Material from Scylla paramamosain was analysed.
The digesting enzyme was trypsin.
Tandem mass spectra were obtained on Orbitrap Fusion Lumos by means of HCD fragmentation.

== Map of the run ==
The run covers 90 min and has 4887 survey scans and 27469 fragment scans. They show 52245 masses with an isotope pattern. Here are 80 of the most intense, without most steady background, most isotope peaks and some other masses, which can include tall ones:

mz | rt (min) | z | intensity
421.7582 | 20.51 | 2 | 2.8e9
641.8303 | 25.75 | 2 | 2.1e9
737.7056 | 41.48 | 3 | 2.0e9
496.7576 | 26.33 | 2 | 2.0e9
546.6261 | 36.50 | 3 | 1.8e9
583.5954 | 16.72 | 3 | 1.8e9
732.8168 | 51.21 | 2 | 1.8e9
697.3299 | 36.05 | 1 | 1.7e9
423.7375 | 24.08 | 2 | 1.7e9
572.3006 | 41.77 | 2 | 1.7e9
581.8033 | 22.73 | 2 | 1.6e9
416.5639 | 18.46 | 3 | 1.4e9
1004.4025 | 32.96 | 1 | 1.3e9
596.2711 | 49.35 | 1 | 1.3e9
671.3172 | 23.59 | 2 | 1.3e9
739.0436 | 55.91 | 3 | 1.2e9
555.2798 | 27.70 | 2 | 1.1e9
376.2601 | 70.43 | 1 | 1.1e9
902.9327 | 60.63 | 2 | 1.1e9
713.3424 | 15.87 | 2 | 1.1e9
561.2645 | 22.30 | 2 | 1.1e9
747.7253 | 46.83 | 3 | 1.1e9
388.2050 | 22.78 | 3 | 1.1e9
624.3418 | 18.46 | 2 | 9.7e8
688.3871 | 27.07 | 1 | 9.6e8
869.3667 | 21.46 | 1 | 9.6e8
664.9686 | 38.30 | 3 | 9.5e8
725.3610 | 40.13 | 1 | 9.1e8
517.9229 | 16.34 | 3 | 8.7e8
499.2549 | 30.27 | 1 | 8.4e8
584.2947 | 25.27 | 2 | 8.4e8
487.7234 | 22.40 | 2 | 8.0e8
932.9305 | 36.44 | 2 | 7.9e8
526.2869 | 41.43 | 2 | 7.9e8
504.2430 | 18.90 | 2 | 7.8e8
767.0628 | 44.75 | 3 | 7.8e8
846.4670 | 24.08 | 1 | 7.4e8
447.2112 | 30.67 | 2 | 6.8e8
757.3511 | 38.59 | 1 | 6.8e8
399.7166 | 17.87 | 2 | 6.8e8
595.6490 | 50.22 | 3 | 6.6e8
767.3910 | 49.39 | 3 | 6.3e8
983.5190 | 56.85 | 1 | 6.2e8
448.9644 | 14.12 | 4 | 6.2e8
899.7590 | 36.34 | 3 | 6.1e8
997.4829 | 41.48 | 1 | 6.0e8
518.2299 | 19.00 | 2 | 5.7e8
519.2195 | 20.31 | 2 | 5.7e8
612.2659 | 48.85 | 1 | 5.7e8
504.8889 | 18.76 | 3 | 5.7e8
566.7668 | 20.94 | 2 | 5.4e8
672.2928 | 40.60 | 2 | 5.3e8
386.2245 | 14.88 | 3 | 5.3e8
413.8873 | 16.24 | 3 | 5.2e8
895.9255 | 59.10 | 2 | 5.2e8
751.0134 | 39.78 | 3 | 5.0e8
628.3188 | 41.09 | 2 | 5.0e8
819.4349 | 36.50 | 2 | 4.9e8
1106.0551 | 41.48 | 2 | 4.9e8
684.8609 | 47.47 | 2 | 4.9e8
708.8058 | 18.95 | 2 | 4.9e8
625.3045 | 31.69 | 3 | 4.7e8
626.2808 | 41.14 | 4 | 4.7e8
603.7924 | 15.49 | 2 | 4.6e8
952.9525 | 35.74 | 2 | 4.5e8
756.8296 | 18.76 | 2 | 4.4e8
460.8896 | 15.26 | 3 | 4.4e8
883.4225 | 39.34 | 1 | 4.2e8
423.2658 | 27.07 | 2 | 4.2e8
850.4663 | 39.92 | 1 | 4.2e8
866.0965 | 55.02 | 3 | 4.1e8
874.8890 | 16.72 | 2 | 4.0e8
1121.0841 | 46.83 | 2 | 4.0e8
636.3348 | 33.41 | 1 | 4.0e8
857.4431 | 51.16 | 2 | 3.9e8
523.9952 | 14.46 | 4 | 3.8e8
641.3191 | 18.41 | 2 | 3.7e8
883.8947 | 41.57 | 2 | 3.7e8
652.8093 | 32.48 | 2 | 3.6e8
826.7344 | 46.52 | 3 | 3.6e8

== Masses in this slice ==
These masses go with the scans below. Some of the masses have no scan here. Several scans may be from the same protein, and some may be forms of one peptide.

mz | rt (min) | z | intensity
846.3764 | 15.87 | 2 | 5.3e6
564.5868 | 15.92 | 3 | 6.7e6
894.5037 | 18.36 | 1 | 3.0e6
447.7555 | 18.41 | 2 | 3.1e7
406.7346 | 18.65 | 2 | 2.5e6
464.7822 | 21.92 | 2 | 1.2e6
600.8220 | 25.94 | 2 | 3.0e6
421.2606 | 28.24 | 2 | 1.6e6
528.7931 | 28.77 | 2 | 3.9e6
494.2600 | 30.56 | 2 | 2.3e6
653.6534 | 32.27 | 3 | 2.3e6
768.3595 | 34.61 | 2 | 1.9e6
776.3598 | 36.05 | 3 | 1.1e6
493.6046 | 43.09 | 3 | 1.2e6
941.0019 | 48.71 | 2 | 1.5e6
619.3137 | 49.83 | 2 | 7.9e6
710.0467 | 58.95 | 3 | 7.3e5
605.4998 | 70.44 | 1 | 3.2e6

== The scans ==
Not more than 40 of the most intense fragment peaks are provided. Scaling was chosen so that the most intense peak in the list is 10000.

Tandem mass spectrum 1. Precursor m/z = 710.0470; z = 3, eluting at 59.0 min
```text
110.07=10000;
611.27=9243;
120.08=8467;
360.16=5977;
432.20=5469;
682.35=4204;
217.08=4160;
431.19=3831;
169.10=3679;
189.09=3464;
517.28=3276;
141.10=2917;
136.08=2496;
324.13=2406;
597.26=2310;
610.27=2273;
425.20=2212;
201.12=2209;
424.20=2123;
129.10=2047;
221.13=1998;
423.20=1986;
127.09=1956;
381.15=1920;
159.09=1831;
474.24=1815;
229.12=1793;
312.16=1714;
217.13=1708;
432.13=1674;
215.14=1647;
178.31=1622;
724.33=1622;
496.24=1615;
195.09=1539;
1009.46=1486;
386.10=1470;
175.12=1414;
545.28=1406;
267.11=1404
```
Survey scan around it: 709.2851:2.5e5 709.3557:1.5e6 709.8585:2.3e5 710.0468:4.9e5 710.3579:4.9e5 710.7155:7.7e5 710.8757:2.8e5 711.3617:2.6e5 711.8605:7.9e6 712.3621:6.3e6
Interpretation: SELTFLDLTVQQIEHLNK (0.60)
Fragment ions: 217.08 is b2, 129.10 is y1-H2O, 312.16 is b3-H2O, 189.09 is a2, 110.07 is imm H, 120.08 is imm F

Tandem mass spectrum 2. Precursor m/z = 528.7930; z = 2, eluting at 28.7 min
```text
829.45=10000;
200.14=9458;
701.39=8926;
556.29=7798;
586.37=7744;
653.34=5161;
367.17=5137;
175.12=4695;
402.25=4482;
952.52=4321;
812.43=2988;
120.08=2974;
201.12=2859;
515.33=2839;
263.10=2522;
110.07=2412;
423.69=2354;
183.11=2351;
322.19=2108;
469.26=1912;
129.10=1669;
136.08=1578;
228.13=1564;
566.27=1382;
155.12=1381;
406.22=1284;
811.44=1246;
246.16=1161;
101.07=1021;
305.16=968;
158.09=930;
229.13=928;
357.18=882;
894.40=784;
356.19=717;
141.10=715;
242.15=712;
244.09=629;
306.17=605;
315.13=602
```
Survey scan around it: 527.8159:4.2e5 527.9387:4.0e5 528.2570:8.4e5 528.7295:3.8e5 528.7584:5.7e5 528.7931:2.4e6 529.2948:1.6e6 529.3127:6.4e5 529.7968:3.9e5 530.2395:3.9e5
Interpretation: NLQDALGVAR (0.99)
Fragment ions: 175.12 is y1, 246.16 is y2, 402.25 is y4, 515.33 is y5, 586.37 is y6, 701.39 is y7, 829.45 is y8, 228.13 is b2, 356.19 is b3, 158.09 is y1-NH3, 229.13 is y2-NH3, 812.43 is y8-NH3, 406.22 is y8-H2O²⁺, 200.14 is a2, 242.15 is internal LQ, 244.09 is internal QD, 315.13 is internal QDA, 357.18 is internal LQD, 101.07 is imm Q

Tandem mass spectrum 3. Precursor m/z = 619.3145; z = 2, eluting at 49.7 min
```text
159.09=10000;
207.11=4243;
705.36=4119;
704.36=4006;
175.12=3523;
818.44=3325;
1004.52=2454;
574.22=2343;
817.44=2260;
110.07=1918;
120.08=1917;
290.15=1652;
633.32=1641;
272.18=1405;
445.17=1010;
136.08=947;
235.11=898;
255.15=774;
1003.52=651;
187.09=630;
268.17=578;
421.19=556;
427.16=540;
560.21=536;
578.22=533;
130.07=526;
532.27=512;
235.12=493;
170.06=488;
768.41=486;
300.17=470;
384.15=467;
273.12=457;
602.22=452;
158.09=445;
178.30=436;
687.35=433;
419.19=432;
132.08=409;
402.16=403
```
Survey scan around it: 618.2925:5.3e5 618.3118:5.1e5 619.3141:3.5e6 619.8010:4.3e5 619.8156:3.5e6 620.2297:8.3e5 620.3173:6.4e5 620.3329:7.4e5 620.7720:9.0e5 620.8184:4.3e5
Interpretation: SFWLATIEDR (0.99)
Fragment ions: 175.12 is y1, 290.15 is y2, 419.19 is y3, 532.27 is y4, 633.32 is y5, 704.36 is y6, 817.44 is y7, 1003.52 is y8, 235.11 is b2, 421.19 is b3, 158.09 is y1-NH3, 273.12 is y2-NH3, 402.16 is y3-NH3, 207.11 is a2, 272.18 is internal WL-CO, 300.17 is internal WL, 120.08 is imm F, 159.09 is imm W

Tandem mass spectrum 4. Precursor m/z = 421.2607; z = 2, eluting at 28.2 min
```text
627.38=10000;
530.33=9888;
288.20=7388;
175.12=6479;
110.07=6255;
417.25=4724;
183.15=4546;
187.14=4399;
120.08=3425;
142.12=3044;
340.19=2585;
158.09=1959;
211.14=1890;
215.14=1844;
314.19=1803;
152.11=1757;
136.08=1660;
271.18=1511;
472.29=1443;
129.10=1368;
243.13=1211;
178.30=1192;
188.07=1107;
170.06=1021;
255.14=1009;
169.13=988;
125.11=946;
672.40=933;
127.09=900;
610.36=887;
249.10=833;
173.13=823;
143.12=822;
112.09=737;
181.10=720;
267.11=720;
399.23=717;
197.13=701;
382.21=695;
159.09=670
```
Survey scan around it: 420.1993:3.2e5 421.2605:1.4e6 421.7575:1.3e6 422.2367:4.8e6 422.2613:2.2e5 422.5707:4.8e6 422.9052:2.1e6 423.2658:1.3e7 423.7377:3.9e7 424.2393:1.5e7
Interpretation: LTPLELR (0.90)
Fragment ions: 175.12 is y1, 288.20 is y2, 417.25 is y3, 530.33 is y4, 627.38 is y5, 314.19 is y5²⁺, 215.14 is b2, 158.09 is y1-NH3, 271.18 is y2-NH3, 399.23 is y3-H2O, 610.36 is y5-NH3, 197.13 is b2-H2O, 187.14 is a2, 183.15 is internal PL-CO, 211.14 is internal PL, 243.13 is internal LE, 340.19 is internal PLE, 112.09 is imm R-NH3

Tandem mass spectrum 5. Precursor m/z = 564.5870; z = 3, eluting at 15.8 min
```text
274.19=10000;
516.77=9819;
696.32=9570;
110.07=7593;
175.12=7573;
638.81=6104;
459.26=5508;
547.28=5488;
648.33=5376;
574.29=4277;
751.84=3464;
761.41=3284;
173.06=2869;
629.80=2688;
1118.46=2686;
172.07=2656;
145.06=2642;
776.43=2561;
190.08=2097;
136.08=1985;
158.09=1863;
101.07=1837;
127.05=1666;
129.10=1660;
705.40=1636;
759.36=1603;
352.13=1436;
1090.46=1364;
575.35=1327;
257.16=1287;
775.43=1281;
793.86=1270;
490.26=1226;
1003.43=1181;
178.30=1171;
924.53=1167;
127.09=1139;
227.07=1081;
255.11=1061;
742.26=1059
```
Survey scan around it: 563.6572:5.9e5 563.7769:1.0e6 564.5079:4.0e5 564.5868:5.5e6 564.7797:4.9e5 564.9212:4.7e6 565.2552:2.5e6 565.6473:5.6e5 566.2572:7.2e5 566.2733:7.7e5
Interpretation: DGQDEDDRLTGSEVR (0.99)
Fragment ions: 175.12 is y1, 274.19 is y2, 490.26 is y4, 547.28 is y5, 648.33 is y6, 761.41 is y7, 459.26 is y8²⁺, 516.77 is y9²⁺, 574.29 is y10²⁺, 638.81 is y11²⁺, 696.32 is y12²⁺, 173.06 is b2, 158.09 is y1-NH3, 257.16 is y2-NH3, 629.80 is y11-H2O²⁺, 751.84 is y13-NH3²⁺, 145.06 is a2, 101.07 is imm Q

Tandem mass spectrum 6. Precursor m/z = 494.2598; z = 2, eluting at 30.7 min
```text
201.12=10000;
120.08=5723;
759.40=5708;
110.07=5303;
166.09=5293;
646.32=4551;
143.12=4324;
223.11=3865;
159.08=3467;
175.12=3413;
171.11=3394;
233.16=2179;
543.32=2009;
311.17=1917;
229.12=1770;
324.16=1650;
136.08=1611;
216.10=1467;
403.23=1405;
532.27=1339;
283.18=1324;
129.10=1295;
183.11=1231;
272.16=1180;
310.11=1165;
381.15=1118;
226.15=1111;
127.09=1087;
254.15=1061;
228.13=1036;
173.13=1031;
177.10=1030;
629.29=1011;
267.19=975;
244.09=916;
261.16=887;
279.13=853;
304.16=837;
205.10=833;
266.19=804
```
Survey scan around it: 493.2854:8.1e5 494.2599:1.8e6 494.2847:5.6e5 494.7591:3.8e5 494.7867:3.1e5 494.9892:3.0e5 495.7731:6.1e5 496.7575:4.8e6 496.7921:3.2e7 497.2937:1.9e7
Interpretation: DILNEVER (0.98)
Fragment ions: 175.12 is y1, 304.16 is y2, 403.23 is y3, 532.27 is y4, 646.32 is y5, 759.40 is y6, 229.12 is b2, 629.29 is y5-NH3, 201.12 is a2

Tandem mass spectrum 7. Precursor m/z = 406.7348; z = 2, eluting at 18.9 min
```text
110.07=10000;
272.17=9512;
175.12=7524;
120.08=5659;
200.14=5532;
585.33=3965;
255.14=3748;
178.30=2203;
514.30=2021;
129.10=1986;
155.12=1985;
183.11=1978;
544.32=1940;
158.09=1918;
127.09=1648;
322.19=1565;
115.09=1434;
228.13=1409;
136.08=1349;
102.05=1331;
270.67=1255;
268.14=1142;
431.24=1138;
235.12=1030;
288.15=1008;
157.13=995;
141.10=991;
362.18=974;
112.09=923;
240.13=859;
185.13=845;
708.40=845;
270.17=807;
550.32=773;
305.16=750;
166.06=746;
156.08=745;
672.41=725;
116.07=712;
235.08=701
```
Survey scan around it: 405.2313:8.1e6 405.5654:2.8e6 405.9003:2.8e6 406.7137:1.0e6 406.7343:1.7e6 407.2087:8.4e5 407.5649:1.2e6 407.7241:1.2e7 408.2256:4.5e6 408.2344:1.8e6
Interpretation: NLALEPR (0.90)
Fragment ions: 175.12 is y1, 272.17 is y2, 514.30 is y4, 585.33 is y5, 228.13 is b2, 158.09 is y1-NH3, 255.14 is y2-NH3, 200.14 is a2, 157.13 is internal LA-CO, 185.13 is internal LA, 102.05 is imm E, 112.09 is imm R-NH3

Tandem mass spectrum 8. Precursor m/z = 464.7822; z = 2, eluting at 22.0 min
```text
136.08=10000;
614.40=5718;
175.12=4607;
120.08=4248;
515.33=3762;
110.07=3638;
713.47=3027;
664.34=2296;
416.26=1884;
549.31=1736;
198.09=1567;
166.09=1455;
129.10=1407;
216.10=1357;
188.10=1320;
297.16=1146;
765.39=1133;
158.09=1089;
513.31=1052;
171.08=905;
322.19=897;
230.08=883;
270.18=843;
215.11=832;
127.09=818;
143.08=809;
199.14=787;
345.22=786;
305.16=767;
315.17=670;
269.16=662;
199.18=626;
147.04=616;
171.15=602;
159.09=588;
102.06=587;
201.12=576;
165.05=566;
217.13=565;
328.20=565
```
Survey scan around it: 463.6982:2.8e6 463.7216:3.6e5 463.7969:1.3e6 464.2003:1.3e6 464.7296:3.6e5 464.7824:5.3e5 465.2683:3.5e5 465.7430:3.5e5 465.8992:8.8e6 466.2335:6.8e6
Interpretation: NTVVVAIGR (0.99)
Fragment ions: 175.12 is y1, 345.22 is y3, 416.26 is y4, 515.33 is y5, 614.40 is y6, 713.47 is y7, 216.10 is b2, 315.17 is b3, 158.09 is y1-NH3, 215.11 is y2-NH3, 328.20 is y3-NH3, 198.09 is b2-H2O, 297.16 is b3-H2O, 188.10 is a2, 171.15 is internal VV-CO, 199.14 is internal VV, 201.12 is internal TV, 270.18 is internal VVA

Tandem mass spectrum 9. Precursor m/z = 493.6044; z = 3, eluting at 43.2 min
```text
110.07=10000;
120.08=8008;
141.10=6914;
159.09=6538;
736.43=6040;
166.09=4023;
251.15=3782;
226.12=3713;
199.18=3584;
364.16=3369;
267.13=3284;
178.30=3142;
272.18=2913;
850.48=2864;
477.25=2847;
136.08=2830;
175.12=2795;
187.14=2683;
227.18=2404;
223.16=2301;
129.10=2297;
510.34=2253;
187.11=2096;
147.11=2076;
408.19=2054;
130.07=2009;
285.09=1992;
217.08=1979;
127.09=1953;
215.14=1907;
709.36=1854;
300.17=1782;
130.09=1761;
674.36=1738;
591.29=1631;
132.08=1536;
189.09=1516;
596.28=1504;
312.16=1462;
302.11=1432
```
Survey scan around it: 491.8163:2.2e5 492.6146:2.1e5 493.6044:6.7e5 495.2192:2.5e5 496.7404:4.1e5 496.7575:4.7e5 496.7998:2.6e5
Interpretation: IWDTINPEHILK (0.99)
Fragment ions: 147.11 is y1, 187.14 is y3²⁺, 510.34 is y4, 736.43 is y6, 850.48 is y7, 300.17 is b2, 129.10 is y1-H2O, 130.09 is y1-NH3, 674.36 is y11-H2O²⁺, 272.18 is a2, 364.16 is internal PEH, 477.25 is internal PEHI, 110.07 is imm H, 159.09 is imm W

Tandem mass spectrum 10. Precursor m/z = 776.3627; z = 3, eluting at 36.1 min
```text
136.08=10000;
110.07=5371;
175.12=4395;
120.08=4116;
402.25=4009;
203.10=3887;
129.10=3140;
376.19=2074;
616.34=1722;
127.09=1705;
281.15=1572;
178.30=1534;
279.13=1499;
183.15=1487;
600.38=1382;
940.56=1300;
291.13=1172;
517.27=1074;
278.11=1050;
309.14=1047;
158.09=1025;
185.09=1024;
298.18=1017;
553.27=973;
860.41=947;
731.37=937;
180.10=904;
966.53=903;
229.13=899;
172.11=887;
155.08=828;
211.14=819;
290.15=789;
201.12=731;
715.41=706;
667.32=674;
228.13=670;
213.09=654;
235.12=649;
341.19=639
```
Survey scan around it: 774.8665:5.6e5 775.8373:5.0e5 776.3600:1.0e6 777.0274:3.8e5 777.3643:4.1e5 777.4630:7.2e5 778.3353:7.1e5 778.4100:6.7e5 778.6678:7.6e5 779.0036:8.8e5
Interpretation: unassigned

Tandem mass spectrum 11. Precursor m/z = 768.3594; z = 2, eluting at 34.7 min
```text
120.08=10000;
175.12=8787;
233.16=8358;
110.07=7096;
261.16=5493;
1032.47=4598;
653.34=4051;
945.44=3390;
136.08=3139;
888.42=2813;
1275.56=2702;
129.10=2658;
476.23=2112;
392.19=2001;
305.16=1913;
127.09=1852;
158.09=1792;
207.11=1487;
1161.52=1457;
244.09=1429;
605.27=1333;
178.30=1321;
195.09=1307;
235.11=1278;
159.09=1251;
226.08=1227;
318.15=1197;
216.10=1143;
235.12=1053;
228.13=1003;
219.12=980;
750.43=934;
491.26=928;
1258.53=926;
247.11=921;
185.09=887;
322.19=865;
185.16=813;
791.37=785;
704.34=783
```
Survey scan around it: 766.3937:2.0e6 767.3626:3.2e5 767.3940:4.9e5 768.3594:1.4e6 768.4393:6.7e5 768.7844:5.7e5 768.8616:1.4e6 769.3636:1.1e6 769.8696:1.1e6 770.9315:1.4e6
Interpretation: FINESGPSVEWDR (0.99)
Fragment ions: 175.12 is y1, 476.23 is y3, 605.27 is y4, 704.34 is y5, 791.37 is y6, 888.42 is y7, 945.44 is y8, 1032.47 is y9, 1161.52 is y10, 1275.56 is y11, 261.16 is b2, 158.09 is y1-NH3, 1258.53 is y11-NH3, 233.16 is a2, 185.09 is internal PS, 216.10 is internal NE-CO, 226.08 is internal NE-H2O, 228.13 is internal IN, 244.09 is internal NE, 120.08 is imm F, 159.09 is imm W

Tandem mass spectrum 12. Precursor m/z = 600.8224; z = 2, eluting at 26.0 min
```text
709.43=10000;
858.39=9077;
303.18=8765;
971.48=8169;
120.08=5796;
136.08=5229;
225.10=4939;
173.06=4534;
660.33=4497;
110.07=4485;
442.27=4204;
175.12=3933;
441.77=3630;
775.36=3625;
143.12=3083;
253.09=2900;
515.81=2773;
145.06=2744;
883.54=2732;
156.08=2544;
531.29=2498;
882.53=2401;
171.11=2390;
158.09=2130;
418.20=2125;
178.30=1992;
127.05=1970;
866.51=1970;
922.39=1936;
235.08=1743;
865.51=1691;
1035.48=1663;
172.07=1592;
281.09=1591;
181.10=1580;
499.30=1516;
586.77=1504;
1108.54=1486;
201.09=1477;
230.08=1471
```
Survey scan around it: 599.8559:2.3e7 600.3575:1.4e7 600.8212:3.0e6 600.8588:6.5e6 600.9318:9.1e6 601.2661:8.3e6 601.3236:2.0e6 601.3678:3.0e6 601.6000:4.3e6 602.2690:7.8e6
Interpretation: AEYQPLGGPIR (0.99)
Fragment ions: 175.12 is y1, 442.27 is y4, 499.30 is y5, 709.43 is y7, 201.09 is b2, 158.09 is y1-NH3, 136.08 is imm Y

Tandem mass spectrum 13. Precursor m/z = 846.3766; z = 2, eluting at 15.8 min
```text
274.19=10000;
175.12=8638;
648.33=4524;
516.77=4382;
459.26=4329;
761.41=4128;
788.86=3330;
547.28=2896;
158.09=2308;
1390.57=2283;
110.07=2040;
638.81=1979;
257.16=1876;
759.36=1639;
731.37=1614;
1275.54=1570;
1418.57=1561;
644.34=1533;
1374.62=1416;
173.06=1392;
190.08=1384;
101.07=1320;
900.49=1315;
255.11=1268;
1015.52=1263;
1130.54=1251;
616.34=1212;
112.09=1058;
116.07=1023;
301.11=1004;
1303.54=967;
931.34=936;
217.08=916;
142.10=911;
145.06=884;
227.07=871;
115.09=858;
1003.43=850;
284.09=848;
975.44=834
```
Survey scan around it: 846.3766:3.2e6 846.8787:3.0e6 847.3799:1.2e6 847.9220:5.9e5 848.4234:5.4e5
The same neutral mass as scan 5, in a different charge state and at about the same time. The peaks in common include scan 5's y1, y2, y5, y6, y7, y8²⁺, y9²⁺ and y11²⁺.
Interpretation: DGQDEDDRLTGSEVR (0.99)
Fragment ions: 175.12 is y1, 274.19 is y2, 547.28 is y5, 648.33 is y6, 761.41 is y7, 459.26 is y8²⁺, 516.77 is y9²⁺, 638.81 is y11²⁺, 788.86 is y14²⁺, 173.06 is b2, 301.11 is b3, 931.34 is b8, 1418.57 is b13, 158.09 is y1-NH3, 257.16 is y2-NH3, 900.49 is y8-NH3, 1015.52 is y9-NH3, 1130.54 is y10-NH3, 1374.62 is y12-NH3, 284.09 is b3-NH3, 145.06 is a2, 1390.57 is a13, 217.08 is internal SE, 101.07 is imm Q, 112.09 is imm R-NH3

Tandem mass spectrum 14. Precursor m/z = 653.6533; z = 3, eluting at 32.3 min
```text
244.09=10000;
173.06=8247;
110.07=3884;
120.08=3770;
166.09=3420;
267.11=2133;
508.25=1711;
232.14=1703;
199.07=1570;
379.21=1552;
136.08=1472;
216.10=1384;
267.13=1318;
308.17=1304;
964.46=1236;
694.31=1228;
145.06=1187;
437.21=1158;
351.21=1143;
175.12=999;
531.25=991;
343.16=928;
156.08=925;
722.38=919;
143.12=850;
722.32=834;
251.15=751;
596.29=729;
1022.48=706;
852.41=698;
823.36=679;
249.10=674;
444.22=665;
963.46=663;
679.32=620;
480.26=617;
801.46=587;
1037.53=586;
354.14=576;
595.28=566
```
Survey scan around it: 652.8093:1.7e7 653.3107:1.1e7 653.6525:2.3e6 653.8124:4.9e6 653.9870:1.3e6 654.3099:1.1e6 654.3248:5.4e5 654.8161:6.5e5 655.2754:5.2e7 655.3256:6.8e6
Interpretation: TLEHLGAVTDVEYSPDGR (0.90)
Fragment ions: 175.12 is y1, 232.14 is y2, 444.22 is y4, 531.25 is y5, 694.31 is y6, 823.36 is y7, 722.38 is b7, 1037.53 is b10, 308.17 is internal HLG, 379.21 is internal HLGA, 437.21 is internal EHLG, 110.07 is imm H, 136.08 is imm Y

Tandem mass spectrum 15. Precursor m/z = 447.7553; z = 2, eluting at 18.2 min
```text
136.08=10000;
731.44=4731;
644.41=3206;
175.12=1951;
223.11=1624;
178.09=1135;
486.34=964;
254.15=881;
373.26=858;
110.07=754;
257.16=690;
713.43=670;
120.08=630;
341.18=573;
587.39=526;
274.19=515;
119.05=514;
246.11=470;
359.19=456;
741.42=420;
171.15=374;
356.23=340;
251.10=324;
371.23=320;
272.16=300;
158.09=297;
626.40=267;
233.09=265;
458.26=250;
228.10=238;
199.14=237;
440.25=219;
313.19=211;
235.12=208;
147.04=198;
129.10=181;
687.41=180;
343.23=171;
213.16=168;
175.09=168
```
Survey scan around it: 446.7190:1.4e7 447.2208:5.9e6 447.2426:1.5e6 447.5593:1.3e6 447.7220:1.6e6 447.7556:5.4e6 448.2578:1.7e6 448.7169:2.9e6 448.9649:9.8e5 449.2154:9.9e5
Interpretation: YSGTLVVR (0.99)
Fragment ions: 175.12 is y1, 274.19 is y2, 373.26 is y3, 486.34 is y4, 587.39 is y5, 644.41 is y6, 731.44 is y7, 251.10 is b2, 158.09 is y1-NH3, 257.16 is y2-NH3, 356.23 is y3-NH3, 626.40 is y6-H2O, 713.43 is y7-H2O, 233.09 is b2-H2O, 223.11 is a2, 171.15 is internal VV-CO, 199.14 is internal VV, 213.16 is internal LV, 228.10 is internal SGT-H2O, 246.11 is internal SGT, 254.15 is internal GTL-H2O, 272.16 is internal GTL, 359.19 is internal SGTL, 371.23 is internal GTLV, 136.08 is imm Y

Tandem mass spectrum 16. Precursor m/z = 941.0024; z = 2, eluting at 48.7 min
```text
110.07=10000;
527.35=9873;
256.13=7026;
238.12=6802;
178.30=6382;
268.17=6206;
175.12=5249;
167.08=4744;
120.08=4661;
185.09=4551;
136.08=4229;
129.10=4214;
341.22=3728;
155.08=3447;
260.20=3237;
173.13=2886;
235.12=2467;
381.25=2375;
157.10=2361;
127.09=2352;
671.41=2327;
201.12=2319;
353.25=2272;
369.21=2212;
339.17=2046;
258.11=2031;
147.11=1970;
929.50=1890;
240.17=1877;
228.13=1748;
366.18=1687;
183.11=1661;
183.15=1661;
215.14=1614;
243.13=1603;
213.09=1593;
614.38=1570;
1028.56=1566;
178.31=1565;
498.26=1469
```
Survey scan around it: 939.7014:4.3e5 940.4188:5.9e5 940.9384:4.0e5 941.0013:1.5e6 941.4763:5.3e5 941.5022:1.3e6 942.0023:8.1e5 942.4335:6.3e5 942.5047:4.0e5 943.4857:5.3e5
Interpretation: GAVPSAIEQVEEGSPGLLK (0.90)
Fragment ions: 147.11 is y1, 260.20 is y2, 527.35 is y5, 614.38 is y6, 671.41 is y7, 929.50 is y9, 1028.56 is y10, 228.13 is b3, 129.10 is y1-H2O

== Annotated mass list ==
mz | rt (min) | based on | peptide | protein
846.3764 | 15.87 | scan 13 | DGQDEDDRLTGSEVR | Collagen IV NC1 domain-containing protein (A0AAW0U358)
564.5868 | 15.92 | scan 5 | DGQDEDDRLTGSEVR | Collagen IV NC1 domain-containing protein (A0AAW0U358)
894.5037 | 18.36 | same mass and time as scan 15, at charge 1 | YSGTLVVR | Collagen IV NC1 domain-containing protein (A0AAW0U358)
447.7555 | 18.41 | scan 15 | YSGTLVVR | Collagen IV NC1 domain-containing protein (A0AAW0U358)
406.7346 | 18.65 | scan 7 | NLALEPR | T-complex protein 1 subunit gamma (A0AAW0SBI5)
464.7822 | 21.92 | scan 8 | NTVVVAIGR | Glutaredoxin-2, mitochondrial (A0AAW0SX22)
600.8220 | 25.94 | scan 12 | AEYQPLGGPIR | Actin-interacting protein 1 (A0AAW0UJS5)
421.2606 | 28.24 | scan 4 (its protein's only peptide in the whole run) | LTPLELR | Uncharacterized protein (A0AAW0SXI1) (rests on one peptide)
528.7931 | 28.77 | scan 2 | NLQDALGVAR | T-complex protein 1 subunit gamma (A0AAW0SBI5)
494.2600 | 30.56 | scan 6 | DILNEVER | T-complex protein 1 subunit gamma (A0AAW0SBI5)
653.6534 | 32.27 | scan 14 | TLEHLGAVTDVEYSPDGR | Actin-interacting protein 1 (A0AAW0UJS5)
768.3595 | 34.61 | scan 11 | FINESGPSVEWDR | UTP--glucose-1-phosphate uridylyltransferase (A0AAW0UWT4)
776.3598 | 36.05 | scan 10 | unlabelled | -
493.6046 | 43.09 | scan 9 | IWDTINPEHILK | Actin-interacting protein 1 (A0AAW0UJS5)
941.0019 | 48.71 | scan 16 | GAVPSAIEQVEEGSPGLLK | Glutaredoxin-2, mitochondrial (A0AAW0SX22)
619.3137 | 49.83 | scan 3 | SFWLATIEDR | Collagen IV NC1 domain-containing protein (A0AAW0U358)
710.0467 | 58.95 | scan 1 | SELTFLDLTVQQIEHLNK (uncertain) | UTP--glucose-1-phosphate uridylyltransferase (A0AAW0UWT4), if the peptide is right
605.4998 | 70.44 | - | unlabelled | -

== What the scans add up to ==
- Scans 2, 6 and 7: 3 peptides of T-complex protein 1 subunit gamma (O3P69_013496, A0AAW0SBI5). These scans cover residues 385-409 of its 542 residues.
- Scans 3, 5, 13 and 15: 3 peptides of Collagen IV NC1 domain-containing protein (O3P69_006573, A0AAW0U358). These scans cover residues 190-204, 1979-1986 and 2165-2174 of its 2203 residues.
- Scans 8 and 16: 2 peptides of Glutaredoxin-2, mitochondrial (O3P69_019429, A0AAW0SX22). These scans cover residues 351-369 and 385-393 of its 467 residues.
- Scans 9, 12 and 14: 3 peptides of Actin-interacting protein 1 (O3P69_003240, A0AAW0UJS5). These scans cover residues 84-106 and 479-496 of its 601 residues.